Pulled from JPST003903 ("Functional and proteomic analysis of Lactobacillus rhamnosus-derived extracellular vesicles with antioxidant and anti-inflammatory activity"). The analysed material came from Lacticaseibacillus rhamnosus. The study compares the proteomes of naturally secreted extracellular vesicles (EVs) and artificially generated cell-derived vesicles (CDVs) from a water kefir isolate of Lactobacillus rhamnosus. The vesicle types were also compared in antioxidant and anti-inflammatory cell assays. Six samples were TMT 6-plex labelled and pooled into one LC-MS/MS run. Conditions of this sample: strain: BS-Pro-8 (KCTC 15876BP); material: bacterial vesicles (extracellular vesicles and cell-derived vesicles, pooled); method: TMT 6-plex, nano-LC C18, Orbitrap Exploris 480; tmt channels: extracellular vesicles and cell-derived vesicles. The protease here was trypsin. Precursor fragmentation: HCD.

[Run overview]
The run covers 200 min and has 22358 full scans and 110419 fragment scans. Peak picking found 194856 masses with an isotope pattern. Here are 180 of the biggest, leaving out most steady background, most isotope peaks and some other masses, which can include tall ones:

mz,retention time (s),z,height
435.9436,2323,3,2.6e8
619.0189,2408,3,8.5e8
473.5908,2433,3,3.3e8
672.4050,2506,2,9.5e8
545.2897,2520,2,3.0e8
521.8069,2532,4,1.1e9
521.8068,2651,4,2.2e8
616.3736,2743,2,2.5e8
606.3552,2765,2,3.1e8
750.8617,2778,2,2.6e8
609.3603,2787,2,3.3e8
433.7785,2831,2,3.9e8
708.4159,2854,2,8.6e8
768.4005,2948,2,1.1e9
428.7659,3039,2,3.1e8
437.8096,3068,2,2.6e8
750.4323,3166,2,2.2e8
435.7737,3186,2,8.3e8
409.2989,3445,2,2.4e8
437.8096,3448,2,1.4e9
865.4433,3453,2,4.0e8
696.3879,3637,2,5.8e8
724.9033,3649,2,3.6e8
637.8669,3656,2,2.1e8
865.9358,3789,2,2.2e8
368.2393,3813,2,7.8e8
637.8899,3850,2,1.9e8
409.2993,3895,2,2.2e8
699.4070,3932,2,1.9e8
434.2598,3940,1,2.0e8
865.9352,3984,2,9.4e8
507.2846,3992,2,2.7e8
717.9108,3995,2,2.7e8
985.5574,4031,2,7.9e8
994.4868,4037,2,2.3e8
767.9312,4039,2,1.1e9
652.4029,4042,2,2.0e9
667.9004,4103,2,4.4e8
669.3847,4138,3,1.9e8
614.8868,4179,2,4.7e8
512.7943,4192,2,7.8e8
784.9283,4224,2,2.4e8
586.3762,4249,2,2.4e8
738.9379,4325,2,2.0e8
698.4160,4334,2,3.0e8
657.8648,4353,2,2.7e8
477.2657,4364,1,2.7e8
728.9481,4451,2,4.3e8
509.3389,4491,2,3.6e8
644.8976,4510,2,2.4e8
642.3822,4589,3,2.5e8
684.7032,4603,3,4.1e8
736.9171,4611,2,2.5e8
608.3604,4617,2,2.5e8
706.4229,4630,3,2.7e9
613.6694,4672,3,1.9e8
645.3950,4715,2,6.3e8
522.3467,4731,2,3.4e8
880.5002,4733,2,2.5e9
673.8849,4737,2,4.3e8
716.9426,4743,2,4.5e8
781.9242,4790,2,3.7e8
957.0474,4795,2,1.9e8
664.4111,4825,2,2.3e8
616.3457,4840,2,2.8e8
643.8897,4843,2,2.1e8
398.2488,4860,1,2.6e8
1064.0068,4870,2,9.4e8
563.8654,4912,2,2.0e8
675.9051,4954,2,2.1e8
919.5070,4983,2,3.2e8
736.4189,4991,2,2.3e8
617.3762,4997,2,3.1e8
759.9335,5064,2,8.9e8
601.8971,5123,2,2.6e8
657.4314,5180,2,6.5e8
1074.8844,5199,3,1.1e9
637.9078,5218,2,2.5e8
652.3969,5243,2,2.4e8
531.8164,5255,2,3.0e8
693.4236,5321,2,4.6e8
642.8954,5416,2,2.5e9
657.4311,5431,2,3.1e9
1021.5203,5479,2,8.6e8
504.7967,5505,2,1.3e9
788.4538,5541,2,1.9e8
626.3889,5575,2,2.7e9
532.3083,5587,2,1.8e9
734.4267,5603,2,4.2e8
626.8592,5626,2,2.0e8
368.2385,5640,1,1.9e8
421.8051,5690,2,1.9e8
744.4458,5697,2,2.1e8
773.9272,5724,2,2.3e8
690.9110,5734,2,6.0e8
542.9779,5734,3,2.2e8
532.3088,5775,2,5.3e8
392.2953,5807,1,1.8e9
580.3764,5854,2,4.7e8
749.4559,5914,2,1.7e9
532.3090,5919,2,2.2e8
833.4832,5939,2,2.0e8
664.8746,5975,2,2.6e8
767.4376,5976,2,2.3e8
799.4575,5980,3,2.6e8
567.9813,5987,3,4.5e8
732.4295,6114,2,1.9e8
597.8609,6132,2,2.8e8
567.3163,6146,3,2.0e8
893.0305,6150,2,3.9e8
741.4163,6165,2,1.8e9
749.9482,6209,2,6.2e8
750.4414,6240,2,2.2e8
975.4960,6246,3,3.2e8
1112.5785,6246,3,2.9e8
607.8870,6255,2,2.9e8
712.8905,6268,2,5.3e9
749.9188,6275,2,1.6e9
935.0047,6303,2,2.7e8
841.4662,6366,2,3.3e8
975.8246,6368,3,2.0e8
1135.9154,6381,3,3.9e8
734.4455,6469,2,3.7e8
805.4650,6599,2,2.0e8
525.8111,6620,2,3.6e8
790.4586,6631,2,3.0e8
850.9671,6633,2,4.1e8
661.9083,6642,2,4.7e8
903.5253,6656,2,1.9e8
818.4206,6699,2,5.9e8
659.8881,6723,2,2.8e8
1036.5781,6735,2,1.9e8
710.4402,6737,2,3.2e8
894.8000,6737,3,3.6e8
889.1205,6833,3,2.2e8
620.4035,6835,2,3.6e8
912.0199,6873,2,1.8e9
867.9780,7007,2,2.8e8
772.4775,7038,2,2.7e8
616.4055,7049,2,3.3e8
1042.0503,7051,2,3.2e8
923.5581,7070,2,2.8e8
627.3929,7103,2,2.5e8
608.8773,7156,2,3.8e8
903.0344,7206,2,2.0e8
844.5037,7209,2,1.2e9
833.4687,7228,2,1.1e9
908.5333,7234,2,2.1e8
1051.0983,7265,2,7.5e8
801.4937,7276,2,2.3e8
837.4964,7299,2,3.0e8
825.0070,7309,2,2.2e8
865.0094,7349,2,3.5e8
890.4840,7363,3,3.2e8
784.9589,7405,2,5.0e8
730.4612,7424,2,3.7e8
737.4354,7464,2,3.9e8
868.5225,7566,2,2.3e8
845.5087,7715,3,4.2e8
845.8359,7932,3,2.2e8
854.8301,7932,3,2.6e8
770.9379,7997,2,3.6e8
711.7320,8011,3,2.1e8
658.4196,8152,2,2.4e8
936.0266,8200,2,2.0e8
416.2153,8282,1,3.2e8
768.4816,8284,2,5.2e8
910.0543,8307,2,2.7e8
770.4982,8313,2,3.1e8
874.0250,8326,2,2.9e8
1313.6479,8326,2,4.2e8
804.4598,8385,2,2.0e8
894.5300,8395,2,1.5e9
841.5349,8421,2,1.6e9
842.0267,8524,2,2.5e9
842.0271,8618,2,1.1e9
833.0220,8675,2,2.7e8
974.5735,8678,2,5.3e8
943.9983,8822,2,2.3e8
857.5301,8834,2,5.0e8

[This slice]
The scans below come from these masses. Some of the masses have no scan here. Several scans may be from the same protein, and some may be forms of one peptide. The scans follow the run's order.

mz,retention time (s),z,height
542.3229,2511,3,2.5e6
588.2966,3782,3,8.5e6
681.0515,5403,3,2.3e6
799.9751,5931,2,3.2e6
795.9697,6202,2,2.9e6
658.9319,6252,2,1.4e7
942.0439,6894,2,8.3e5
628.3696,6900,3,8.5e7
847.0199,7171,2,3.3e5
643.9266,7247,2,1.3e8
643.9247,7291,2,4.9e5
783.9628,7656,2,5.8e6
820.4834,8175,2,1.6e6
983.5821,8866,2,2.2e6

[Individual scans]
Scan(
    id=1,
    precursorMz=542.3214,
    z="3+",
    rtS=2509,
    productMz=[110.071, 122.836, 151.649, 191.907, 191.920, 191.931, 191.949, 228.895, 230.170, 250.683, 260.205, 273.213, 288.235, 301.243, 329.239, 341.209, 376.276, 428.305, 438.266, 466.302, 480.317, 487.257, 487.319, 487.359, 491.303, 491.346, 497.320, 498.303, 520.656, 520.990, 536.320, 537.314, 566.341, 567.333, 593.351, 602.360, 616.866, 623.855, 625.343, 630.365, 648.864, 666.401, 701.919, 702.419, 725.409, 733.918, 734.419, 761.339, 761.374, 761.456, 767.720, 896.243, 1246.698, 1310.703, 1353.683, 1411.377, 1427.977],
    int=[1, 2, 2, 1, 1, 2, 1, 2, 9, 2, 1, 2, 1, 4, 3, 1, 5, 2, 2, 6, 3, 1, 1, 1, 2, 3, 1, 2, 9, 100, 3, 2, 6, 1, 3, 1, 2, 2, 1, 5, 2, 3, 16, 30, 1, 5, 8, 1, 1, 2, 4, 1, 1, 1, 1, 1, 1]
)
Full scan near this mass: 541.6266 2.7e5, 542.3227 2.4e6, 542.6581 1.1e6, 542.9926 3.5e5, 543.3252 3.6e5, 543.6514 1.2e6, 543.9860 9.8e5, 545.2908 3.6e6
Assignment: [TMT6plex]-VVSDK[TMT6plex]M[Oxidation]DK[TMT6plex] (confidence 0.90)
Source protein: Small ribosomal subunit protein uS17 (rpsQ, J7M7G2)
Annotation: 376.276 y1+ +K[TMT6plex] | 491.303 y2+ +D | 498.303 y4++ +K[TMT6plex]M[Oxidation] | 648.864 y7++ +VSD | 329.239 b1+ +[TMT6plex]-V | 428.305 b2+ +V | 630.365 b4+ +SD | 625.343 b7++ +K[TMT6plex]M[Oxidation]D | 466.302 y4-CH4SO++ | 616.866 y7-CH4SO++ | 301.243 a1+ | 520.990 prec-CH4SO+++ | 536.320 prec-H2O+++ | 230.170 tag ion

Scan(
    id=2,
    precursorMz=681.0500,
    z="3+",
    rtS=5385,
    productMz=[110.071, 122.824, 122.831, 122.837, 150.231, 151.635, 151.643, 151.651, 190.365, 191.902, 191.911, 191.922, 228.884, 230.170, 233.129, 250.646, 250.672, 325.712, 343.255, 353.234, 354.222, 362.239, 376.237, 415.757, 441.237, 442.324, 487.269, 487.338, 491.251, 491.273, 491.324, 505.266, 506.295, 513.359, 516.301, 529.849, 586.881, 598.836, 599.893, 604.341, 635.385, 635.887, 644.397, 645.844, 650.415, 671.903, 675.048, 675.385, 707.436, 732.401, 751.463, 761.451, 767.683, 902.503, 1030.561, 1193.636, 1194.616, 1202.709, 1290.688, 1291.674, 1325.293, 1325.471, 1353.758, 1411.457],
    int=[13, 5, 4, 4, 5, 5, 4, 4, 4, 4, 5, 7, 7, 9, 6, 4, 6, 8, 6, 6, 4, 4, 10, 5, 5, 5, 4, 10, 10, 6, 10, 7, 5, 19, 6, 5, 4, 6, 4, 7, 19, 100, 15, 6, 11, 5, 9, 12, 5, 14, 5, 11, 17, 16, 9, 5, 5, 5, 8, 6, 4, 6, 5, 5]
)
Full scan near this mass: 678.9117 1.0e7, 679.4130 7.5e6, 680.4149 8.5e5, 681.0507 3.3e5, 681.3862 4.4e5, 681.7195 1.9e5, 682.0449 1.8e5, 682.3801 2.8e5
Assignment: [TMT6plex]-LVAHTPYQGIQLTSAGR (confidence 0.99)
Source protein: Manganese transport regulator (BWR10_03545, A0A0E3D232)
Annotation: 491.251 y5+ | 604.341 y6+ +L | 732.401 y7+ +Q | 902.503 y9+ +GI | 1030.561 y10+ +Q | 1193.636 y11+ +Y | 1290.688 y12+ +P | 645.844 y12++ | 343.255 b1+ +[TMT6plex]-L | 442.324 b2+ +V | 513.359 b3+ +A | 650.415 b4+ +H | 325.712 b4++ | 751.463 b5+ +T | 376.237 b5++ | 506.295 b7++ +PY | 598.836 b9++ +QG | 415.757 b6-H2O++ | 675.048 prec-H2O+++ | 675.385 prec-NH3+++ | 110.071 immonium H | 230.170 tag ion

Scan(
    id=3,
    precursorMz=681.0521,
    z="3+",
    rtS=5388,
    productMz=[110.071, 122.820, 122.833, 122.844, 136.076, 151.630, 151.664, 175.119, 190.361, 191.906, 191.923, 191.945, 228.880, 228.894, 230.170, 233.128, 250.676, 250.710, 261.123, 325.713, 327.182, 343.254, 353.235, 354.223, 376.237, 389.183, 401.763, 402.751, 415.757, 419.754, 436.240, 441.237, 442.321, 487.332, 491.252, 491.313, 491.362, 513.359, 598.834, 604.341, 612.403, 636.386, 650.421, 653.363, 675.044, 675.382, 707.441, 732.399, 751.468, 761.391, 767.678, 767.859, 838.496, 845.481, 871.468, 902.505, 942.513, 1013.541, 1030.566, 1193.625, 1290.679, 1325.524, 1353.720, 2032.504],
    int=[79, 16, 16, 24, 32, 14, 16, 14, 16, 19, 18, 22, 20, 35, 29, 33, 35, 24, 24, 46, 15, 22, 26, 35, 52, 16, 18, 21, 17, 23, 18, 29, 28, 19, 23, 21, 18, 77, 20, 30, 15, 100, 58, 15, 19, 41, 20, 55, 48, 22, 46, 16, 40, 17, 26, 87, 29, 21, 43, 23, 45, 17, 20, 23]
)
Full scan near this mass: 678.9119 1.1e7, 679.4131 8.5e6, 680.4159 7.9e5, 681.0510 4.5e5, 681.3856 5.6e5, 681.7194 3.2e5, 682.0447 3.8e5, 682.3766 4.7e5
The same precursor as scan 2 and at about the same time. The peaks in common include that scan's b9++, y5+, y6+, y7+, y9+, y10+, y11+ and y12+.
Assignment: [TMT6plex]-LVAHTPYQGIQLTSAGR (confidence 0.99)
Source protein: Manganese transport regulator (BWR10_03545, A0A0E3D232)
Annotation: 175.119 y1+ +R | 491.252 y5+ | 604.341 y6+ +L | 732.399 y7+ +Q | 845.481 y8+ +I | 902.505 y9+ +G | 1030.566 y10+ +Q | 1193.625 y11+ +Y | 1290.679 y12+ +P | 343.254 b1+ +[TMT6plex]-L | 442.321 b2+ +V | 513.359 b3+ +A | 650.421 b4+ +H | 325.713 b4++ | 751.468 b5+ +T | 376.237 b5++ | 598.834 b9++ | 1013.541 y10-NH3+ | 415.757 b6-H2O++ | 675.044 prec-H2O+++ | 675.382 prec-NH3+++ | 233.128 int(PY-CO) | 261.123 int(PY) | 389.183 int(PYQ) | 110.071 immonium H | 136.076 immonium Y | 230.170 tag ion

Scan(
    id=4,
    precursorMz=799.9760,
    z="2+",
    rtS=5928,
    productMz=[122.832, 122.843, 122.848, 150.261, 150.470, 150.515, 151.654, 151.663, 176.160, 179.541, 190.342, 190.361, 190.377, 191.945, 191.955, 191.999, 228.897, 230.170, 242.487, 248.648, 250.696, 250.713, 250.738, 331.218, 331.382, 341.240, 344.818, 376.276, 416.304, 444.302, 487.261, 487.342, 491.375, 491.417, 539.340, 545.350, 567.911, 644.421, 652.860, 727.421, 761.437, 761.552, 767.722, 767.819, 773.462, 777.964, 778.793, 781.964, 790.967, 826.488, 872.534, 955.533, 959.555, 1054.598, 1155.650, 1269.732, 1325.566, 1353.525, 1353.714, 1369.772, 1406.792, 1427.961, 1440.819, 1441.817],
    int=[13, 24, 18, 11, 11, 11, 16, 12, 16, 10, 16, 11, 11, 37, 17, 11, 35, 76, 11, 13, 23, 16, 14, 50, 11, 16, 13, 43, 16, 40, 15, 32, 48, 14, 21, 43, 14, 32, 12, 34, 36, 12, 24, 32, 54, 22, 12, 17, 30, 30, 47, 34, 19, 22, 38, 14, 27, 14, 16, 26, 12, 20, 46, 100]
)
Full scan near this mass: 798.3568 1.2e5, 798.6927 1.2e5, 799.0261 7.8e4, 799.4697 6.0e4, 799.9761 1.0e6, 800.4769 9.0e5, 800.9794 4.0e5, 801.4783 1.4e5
Assignment: [TMT6plex]-TITVEVSTYK[TMT6plex] (confidence 0.99)
Source protein: Small ribosomal subunit protein uS17 (rpsQ, J7M7G2)
Annotation: 376.276 y1+ +K[TMT6plex] | 539.340 y2+ +Y | 727.421 y4+ +ST | 826.488 y5+ +V | 955.533 y6+ +E | 1054.598 y7+ +V | 1155.650 y8+ +T | 331.218 b1+ +[TMT6plex]-T | 444.302 b2+ +I | 545.350 b3+ +T | 644.421 b4+ +V | 773.462 b5+ +E | 872.534 b6+ +V | 959.555 b7+ +S | 416.304 a2+ | 790.967 prec-H2O++ | 230.170 tag ion

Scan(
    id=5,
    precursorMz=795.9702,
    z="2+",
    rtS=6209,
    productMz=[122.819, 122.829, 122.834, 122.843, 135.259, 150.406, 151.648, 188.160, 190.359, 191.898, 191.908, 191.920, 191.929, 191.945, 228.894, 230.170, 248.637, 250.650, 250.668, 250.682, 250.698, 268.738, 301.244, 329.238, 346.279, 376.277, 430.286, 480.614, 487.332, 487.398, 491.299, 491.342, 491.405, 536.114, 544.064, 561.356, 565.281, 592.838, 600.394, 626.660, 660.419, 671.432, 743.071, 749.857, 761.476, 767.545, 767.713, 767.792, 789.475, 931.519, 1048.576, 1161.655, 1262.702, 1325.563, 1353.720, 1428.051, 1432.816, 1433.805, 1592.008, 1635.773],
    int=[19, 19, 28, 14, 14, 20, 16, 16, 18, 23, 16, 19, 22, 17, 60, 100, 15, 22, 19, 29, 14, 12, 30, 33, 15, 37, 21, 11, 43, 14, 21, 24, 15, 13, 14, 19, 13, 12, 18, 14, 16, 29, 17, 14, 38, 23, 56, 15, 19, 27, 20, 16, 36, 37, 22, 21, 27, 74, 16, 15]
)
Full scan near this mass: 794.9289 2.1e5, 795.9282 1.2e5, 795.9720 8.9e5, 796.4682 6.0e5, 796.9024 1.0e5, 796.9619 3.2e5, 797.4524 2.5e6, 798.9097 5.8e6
Assignment: [TMT6plex]-VTLGAMEVGQK[TMT6plex] (confidence 0.99)
Source protein: Manganese transport regulator (BWR10_03545, A0A0E3D232)
Annotation: 376.277 y1+ +K[TMT6plex] | 561.356 y3+ +GQ | 660.419 y4+ +V | 789.475 y5+ +E | 1048.576 y8+ +GAM | 1161.655 y9+ +L | 1262.702 y10+ +T | 329.238 b1+ +[TMT6plex]-V | 430.286 b2+ +T | 600.394 b4+ +LG | 671.432 b5+ +A | 931.519 b7+ +ME | 301.244 a1+ | 230.170 tag ion

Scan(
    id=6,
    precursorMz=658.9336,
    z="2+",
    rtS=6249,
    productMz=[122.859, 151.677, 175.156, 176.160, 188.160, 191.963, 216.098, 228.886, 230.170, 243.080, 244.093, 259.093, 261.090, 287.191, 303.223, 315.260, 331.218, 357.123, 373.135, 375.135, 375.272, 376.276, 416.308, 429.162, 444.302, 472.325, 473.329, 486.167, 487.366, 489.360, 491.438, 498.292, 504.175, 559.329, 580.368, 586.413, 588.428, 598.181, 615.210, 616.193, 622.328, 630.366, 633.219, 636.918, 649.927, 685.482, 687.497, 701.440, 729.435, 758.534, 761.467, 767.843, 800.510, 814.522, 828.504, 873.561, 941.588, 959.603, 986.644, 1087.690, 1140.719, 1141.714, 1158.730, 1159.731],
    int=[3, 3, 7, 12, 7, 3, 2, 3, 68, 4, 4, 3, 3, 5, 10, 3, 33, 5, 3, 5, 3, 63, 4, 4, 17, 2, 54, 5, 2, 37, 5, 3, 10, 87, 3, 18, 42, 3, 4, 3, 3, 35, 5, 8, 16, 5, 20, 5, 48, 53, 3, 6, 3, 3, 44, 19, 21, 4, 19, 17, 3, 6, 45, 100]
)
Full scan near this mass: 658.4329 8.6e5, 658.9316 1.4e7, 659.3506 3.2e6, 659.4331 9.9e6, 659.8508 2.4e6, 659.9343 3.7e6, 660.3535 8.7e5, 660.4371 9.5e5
Assignment: [TMT6plex]-TLDAVVIK[TMT6plex] (confidence 0.99)
Source protein: Manganese transport regulator (BWR10_03545, A0A0E3D232)
Annotation: 376.276 y1+ +K[TMT6plex] | 489.360 y2+ +I | 588.428 y3+ +V | 687.497 y4+ +V | 758.534 y5+ +A | 873.561 y6+ +D | 986.644 y7+ +L | 331.218 b1+ +[TMT6plex]-T | 444.302 b2+ +L | 559.329 b3+ +D | 630.366 b4+ +A | 729.435 b5+ +V | 828.504 b6+ +V | 941.588 b7+ +I | 303.223 a1+ | 416.308 a2+ | 701.440 a5+ | 800.510 a6+ | 649.927 prec-H2O++ | 230.170 tag ion

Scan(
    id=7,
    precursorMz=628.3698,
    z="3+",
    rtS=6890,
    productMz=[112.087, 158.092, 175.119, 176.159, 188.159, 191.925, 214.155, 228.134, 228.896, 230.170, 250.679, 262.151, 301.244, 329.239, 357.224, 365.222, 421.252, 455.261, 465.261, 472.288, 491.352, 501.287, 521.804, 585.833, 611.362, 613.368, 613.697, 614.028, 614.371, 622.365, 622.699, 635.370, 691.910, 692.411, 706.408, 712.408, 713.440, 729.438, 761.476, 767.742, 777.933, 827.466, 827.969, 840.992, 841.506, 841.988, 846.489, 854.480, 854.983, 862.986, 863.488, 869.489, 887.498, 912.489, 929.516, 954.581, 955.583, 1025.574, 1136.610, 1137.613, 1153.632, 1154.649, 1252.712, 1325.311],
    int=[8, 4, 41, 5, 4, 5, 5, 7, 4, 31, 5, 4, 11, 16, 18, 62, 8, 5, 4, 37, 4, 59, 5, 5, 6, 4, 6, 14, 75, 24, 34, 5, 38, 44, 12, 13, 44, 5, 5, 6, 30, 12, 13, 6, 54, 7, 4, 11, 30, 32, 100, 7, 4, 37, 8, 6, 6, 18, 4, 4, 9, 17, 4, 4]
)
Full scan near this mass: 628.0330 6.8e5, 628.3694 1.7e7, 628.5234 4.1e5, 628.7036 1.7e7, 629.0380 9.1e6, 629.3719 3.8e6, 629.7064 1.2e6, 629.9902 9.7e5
Assignment: [TMT6plex]-VGDIVQIAETRPLSR (confidence 0.99)
Source protein: Small ribosomal subunit protein uS17 (rpsQ, J7M7G2)
Annotation: 175.119 y1+ +R | 262.151 y2+ +S | 472.288 y4+ +PL | 729.438 y6+ +TR | 365.222 y6++ | 929.516 y8+ +AE | 465.261 y8++ | 521.804 y9++ +I | 585.833 y10++ +Q | 635.370 y11++ +V | 691.910 y12++ +I | 777.933 y14++ +GD | 329.239 b1+ +[TMT6plex]-V | 501.287 b3+ +GD | 614.371 b4+ +I | 713.440 b5+ +V | 841.506 b6+ +Q | 954.581 b7+ +I | 706.408 b11++ | 158.092 y1-NH3+ | 357.224 y3-H2O+ | 455.261 y4-NH3+ | 228.134 y4-NH3++ | 611.362 y5-NH3+ | 712.408 y6-NH3+ | 912.489 y8-NH3+ | 1025.574 y9-NH3+ | 1153.632 y10-NH3+ | 1252.712 y11-NH3+ | 301.244 a1+ | 622.365 prec-H2O+++ | 622.699 prec-NH3+++ | 112.087 immonium R-NH3 | 230.170 tag ion | 692.411 y12++ isotope | 955.583 b7+ isotope

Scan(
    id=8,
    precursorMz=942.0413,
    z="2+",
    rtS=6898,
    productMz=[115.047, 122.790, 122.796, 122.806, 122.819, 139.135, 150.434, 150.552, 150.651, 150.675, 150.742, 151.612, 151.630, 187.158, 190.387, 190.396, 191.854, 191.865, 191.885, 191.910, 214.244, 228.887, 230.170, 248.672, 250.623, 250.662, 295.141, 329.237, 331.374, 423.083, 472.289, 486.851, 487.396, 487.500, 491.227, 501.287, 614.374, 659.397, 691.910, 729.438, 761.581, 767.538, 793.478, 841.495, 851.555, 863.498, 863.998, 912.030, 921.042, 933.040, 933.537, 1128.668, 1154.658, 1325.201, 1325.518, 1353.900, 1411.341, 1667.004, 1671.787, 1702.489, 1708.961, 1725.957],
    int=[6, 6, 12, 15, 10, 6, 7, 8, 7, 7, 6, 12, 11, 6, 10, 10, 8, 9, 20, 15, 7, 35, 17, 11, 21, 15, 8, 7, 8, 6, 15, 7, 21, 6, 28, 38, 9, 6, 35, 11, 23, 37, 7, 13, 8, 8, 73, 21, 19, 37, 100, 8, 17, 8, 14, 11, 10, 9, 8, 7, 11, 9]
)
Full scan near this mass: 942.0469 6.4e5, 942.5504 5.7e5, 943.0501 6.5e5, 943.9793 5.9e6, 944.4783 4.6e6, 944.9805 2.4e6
The same neutral mass as scan 7, in a different charge state and at about the same time. Recurring here: that scan's b1+, b3+, b4+, b6+, y4+, y6+ and y12++.
Assignment: [TMT6plex]-VGDIVQIAETRPLSR (confidence 0.90)
Source protein: Small ribosomal subunit protein uS17 (rpsQ, J7M7G2)
Annotation: 472.289 y4+ | 729.438 y6+ +TR | 691.910 y12++ | 329.237 b1+ +[TMT6plex]-V | 501.287 b3+ +GD | 614.374 b4+ +I | 841.495 b6+ +VQ | 1154.658 b9+ +IAE | 1708.961 b14+ | 933.040 prec-H2O++ | 933.537 prec-NH3++ | 230.170 tag ion

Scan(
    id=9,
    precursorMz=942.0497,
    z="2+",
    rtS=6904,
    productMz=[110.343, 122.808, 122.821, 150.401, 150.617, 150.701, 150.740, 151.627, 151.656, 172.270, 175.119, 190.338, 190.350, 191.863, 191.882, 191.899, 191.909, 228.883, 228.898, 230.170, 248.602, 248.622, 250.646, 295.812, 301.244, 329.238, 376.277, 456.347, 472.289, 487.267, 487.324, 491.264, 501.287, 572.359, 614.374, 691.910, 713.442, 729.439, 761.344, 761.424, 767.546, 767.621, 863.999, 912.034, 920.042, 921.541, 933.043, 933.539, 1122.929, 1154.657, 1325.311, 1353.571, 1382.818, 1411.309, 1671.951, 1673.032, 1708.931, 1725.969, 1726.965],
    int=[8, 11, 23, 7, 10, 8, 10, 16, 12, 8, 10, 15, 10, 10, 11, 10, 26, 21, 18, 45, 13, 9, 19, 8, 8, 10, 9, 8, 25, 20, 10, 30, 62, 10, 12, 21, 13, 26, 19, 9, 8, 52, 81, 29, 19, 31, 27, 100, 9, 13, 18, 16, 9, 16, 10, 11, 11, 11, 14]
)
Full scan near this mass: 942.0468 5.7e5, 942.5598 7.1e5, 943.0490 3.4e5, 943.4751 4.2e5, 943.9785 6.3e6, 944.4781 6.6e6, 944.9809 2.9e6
The same neutral mass as scan 7, in a different charge state and at about the same time. Recurring here: that scan's b1+, b3+, b4+, b5+, y1+, y4+, y6+ and y12++.
Assignment: [TMT6plex]-VGDIVQIAETRPLSR (confidence 0.99)
Source protein: Small ribosomal subunit protein uS17 (rpsQ, J7M7G2)
Annotation: 175.119 y1+ +R | 472.289 y4+ +PLS | 729.439 y6+ +TR | 1382.818 y12+ | 691.910 y12++ | 329.238 b1+ +[TMT6plex]-V | 501.287 b3+ +GD | 614.374 b4+ +I | 713.442 b5+ +V | 1154.657 b9+ | 301.244 a1+ | 933.043 prec-H2O++ | 933.539 prec-NH3++ | 230.170 tag ion

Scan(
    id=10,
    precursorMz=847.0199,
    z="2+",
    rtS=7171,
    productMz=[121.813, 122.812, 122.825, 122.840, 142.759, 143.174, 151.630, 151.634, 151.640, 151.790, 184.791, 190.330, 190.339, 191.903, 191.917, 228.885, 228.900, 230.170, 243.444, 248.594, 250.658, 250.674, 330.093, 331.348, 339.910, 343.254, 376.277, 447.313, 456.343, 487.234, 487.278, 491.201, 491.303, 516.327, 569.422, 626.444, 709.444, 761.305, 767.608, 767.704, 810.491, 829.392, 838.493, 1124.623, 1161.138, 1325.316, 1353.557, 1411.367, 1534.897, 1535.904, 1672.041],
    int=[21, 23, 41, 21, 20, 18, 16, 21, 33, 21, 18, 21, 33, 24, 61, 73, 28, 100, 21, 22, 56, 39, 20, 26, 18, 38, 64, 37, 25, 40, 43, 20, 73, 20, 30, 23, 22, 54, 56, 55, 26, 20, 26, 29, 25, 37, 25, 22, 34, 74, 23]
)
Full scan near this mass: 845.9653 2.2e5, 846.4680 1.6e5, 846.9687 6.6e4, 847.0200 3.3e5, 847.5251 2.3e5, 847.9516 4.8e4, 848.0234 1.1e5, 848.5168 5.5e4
Assignment: [TMT6plex]-LLLGEQTYVAK[TMT6plex] (confidence 0.99)
Source protein: Cro/Cl family transcriptional regulator (BWR10_04570, A0A2A5L6S6)
Annotation: 376.277 y1+ +K[TMT6plex] | 447.313 y2+ +A | 709.444 y4+ +YV | 810.491 y5+ +T | 1124.623 y8+ +GEQ | 343.254 b1+ +[TMT6plex]-L | 456.343 b2+ +L | 569.422 b3+ +L | 626.444 b4+ +G | 230.170 tag ion

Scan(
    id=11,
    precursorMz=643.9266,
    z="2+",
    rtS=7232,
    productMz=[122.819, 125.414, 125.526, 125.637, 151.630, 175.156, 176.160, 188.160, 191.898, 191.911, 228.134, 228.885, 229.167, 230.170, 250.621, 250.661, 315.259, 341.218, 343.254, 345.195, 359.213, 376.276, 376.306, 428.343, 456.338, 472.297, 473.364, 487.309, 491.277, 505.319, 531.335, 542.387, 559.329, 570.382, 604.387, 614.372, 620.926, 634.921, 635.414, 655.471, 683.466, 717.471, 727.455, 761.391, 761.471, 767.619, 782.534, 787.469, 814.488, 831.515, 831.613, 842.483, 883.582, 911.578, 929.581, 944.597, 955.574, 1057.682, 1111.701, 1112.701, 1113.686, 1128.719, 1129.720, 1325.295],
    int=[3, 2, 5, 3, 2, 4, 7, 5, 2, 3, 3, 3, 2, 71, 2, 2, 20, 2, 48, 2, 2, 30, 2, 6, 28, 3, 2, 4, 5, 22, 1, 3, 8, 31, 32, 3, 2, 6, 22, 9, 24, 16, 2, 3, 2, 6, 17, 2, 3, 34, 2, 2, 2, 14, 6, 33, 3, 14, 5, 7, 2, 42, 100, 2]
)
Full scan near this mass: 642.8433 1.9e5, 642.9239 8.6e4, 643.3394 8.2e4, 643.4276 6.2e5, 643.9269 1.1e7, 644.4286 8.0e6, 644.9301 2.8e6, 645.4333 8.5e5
Assignment: [TMT6plex]-LLNIVEK[TMT6plex] (confidence 0.99)
Source protein: Small ribosomal subunit protein uS17 (rpsQ, J7M7G2)
Annotation: 376.276 y1+ +K[TMT6plex] | 505.319 y2+ +E | 604.387 y3+ +V | 717.471 y4+ +I | 831.515 y5+ +N | 944.597 y6+ +L | 343.254 b1+ +[TMT6plex]-L | 456.338 b2+ +L | 570.382 b3+ +N | 683.466 b4+ +I | 782.534 b5+ +V | 911.578 b6+ +E | 487.309 y2-H2O+ | 814.488 y5-NH3+ | 315.259 a1+ | 428.343 a2+ | 542.387 a3+ | 655.471 a4+ | 883.582 a6+ | 634.921 prec-H2O++ | 635.414 prec-NH3++ | 228.134 int(LN) | 341.218 int(LNI) | 230.170 tag ion

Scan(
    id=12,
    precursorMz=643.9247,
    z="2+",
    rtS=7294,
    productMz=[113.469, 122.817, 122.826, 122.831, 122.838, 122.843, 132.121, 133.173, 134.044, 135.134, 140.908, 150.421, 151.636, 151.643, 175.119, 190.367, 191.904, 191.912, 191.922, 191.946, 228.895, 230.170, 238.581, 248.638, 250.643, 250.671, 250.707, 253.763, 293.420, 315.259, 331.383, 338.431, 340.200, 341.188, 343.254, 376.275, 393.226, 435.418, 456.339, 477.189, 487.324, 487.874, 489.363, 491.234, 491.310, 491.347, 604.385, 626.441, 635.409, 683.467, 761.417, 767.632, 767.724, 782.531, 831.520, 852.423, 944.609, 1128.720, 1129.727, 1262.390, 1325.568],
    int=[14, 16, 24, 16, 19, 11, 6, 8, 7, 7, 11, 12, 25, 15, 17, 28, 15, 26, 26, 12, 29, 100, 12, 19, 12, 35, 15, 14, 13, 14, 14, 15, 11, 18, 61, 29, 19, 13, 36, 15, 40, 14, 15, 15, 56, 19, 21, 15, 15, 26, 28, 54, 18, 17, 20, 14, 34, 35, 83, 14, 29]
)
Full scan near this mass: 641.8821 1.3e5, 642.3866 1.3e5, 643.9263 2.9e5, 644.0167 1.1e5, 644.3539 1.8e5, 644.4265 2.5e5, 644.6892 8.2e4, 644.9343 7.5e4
The same precursor as scan 11. Shared peaks include that scan's b1+, b2+, b4+, b5+, y1+, y3+, y5+ and y6+.
Assignment: [TMT6plex]-LLNIVEK[TMT6plex] (confidence 0.80); else [TMT6plex]-LILNDLK[TMT6plex] (confidence 0.10)
Different peptides fit this precursor.
Source protein: Small ribosomal subunit protein uS17 (rpsQ, J7M7G2), if the peptide is right
Annotation for the leading candidate: 376.275 y1+ +K[TMT6plex] | 604.385 y3+ +VE | 831.520 y5+ +NI | 944.609 y6+ +L | 343.254 b1+ +[TMT6plex]-L | 456.339 b2+ +L | 683.467 b4+ +NI | 782.531 b5+ +V | 315.259 a1+ | 635.409 prec-NH3++ | 230.170 tag ion

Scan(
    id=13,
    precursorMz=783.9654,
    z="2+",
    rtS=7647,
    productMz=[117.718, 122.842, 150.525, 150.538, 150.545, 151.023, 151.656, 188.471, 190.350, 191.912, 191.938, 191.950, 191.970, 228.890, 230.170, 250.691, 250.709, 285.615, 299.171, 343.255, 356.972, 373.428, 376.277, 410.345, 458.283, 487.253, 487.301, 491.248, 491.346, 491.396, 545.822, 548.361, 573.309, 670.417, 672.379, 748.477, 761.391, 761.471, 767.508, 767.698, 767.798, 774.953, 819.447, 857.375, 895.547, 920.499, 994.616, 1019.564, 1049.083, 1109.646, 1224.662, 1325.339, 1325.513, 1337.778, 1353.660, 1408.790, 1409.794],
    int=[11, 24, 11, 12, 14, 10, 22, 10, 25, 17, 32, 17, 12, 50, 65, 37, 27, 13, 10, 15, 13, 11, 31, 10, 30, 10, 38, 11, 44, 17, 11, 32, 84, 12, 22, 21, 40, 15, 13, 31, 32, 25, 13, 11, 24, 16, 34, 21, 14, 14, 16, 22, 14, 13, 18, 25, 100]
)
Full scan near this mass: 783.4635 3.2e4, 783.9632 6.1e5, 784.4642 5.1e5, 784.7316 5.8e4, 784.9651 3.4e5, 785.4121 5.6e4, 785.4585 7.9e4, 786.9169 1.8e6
Assignment: [TMT6plex]-LDDVFTVTAK[TMT6plex] (confidence 0.99)
Source protein: Manganese transport regulator (BWR10_03545, A0A0E3D232)
Annotation: 376.277 y1+ +K[TMT6plex] | 548.361 y3+ +TA | 748.477 y5+ +TV | 895.547 y6+ +F | 994.616 y7+ +V | 1109.646 y8+ +D | 1224.662 y9+ +D | 343.255 b1+ +[TMT6plex]-L | 458.283 b2+ +D | 573.309 b3+ +D | 672.379 b4+ +V | 819.447 b5+ +F | 920.499 b6+ +T | 1019.564 b7+ +V | 774.953 prec-H2O++ | 230.170 tag ion

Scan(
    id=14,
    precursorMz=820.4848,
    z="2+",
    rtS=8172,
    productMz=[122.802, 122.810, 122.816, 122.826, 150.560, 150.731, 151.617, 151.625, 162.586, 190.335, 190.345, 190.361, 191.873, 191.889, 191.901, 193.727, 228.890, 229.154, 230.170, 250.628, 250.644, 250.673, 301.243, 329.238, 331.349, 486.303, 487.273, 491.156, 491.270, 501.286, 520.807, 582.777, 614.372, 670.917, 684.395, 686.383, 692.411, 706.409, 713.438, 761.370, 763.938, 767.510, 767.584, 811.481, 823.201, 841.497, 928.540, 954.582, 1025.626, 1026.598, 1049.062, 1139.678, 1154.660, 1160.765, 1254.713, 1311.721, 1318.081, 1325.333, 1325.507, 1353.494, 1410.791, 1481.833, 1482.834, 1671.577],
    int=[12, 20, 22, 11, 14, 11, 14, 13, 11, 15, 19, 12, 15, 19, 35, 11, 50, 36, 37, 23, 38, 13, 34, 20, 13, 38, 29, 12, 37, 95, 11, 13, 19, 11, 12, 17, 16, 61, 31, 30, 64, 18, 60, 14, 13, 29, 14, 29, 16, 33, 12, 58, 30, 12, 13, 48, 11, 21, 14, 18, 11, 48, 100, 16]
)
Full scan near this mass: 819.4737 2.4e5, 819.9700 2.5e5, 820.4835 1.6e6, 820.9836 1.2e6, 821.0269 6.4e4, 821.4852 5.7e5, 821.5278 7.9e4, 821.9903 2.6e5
Compared with scan 8, this peptide measures about 243.11 Da lighter. Shared peaks include scan 8's b1+, b3+, b4+, b6+ and b9+.
Assignment: [TMT6plex]-VGDIVQIAETRPL (confidence 0.99)
Source protein: Small ribosomal subunit protein uS17 (rpsQ, J7M7G2)
Annotation: 229.154 y2+ +PL | 486.303 y4+ +TR | 686.383 y6+ +AE | 1026.598 y9+ +VQI | 1139.678 y10+ +I | 1254.713 y11+ +D | 1311.721 y12+ +G | 329.238 b1+ +[TMT6plex]-V | 501.286 b3+ +GD | 614.372 b4+ +I | 713.438 b5+ +V | 841.497 b6+ +Q | 954.582 b7+ +I | 1025.626 b8+ +A | 1154.660 b9+ +E | 706.409 b11++ +TR | 301.243 a1+ | 811.481 prec-H2O++ | 230.170 tag ion

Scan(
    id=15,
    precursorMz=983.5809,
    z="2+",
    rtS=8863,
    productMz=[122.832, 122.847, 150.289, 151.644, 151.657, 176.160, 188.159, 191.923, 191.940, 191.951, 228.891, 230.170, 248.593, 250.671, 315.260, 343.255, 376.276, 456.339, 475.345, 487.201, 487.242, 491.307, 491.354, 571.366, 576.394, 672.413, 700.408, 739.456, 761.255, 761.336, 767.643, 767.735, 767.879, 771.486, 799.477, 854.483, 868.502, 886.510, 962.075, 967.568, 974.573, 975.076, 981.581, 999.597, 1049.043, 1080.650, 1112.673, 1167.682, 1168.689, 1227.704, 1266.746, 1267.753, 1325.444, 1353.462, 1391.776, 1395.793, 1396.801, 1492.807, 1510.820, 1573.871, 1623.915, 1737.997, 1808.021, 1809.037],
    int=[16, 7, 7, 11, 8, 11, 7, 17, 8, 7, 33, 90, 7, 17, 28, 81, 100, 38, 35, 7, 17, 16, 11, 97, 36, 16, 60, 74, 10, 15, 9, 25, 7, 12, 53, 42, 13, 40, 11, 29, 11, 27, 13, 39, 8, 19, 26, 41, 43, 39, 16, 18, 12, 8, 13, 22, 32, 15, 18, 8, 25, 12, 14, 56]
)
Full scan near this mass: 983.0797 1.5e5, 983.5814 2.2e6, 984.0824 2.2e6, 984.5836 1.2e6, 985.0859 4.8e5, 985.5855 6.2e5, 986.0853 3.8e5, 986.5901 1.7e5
Assignment: [TMT6plex]-LIDEVSLIDYTVK[TMT6plex] (confidence 0.99)
Source protein: Manganese transport regulator (BWR10_03545, A0A0E3D232)
Annotation: 376.276 y1+ +K[TMT6plex] | 475.345 y2+ +V | 576.394 y3+ +T | 739.456 y4+ +Y | 854.483 y5+ +D | 967.568 y6+ +I | 1080.650 y7+ +L | 1167.682 y8+ +S | 1266.746 y9+ +V | 1395.793 y10+ +E | 1510.820 y11+ +D | 1623.915 y12+ +I | 343.255 b1+ +[TMT6plex]-L | 456.339 b2+ +I | 571.366 b3+ +D | 700.408 b4+ +E | 799.477 b5+ +V | 886.510 b6+ +S | 999.597 b7+ +L | 1112.673 b8+ +I | 1227.704 b9+ +D | 1492.807 y11-H2O+ | 868.502 b6-H2O+ | 981.581 b7-H2O+ | 315.260 a1+ | 672.413 a4+ | 771.486 a5+ | 974.573 prec-H2O++ | 975.076 prec-NH3++ | 230.170 tag ion | 1168.689 y8+ isotope | 1267.753 y9+ isotope | 1396.801 y10+ isotope

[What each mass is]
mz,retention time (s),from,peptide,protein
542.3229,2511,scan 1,[TMT6plex]-VVSDK[TMT6plex]M[Oxidation]DK[TMT6plex],rpsQ
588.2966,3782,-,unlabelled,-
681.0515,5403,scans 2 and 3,[TMT6plex]-LVAHTPYQGIQLTSAGR,Manganese transport regulator (A0A0E3D232)
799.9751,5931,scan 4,[TMT6plex]-TITVEVSTYK[TMT6plex],rpsQ
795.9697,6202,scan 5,[TMT6plex]-VTLGAMEVGQK[TMT6plex],Manganese transport regulator (A0A0E3D232)
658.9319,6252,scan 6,[TMT6plex]-TLDAVVIK[TMT6plex],Manganese transport regulator (A0A0E3D232)
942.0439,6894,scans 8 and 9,[TMT6plex]-VGDIVQIAETRPLSR,rpsQ
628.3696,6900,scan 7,[TMT6plex]-VGDIVQIAETRPLSR,rpsQ
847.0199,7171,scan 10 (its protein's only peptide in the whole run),[TMT6plex]-LLLGEQTYVAK[TMT6plex],Cro/Cl family transcriptional regulator (A0A2A5L6S6) (rests on one peptide)
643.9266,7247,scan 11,[TMT6plex]-LLNIVEK[TMT6plex],rpsQ
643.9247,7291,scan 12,[TMT6plex]-LLNIVEK[TMT6plex] (uncertain),"rpsQ, if the peptide is right"
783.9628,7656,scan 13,[TMT6plex]-LDDVFTVTAK[TMT6plex],Manganese transport regulator (A0A0E3D232)
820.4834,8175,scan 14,[TMT6plex]-VGDIVQIAETRPL,rpsQ
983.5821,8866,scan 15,[TMT6plex]-LIDEVSLIDYTVK[TMT6plex],Manganese transport regulator (A0A0E3D232)

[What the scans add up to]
- Scans 1, 4, 7, 8, 9, 11 and 14: 5 peptides of Small ribosomal subunit protein uS17 (rpsQ, J7M7G2). These scans cover residues 14-31, 57-71 and 77-83 of its 87 residues. Scan 12 may belong here too.
- Scans 2, 3, 5, 6, 13 and 15: 5 peptides of Manganese transport regulator (BWR10_03545, A0A0E3D232). These scans cover residues 50-66, 142-152, 158-170 and 175-192 of its 214 residues.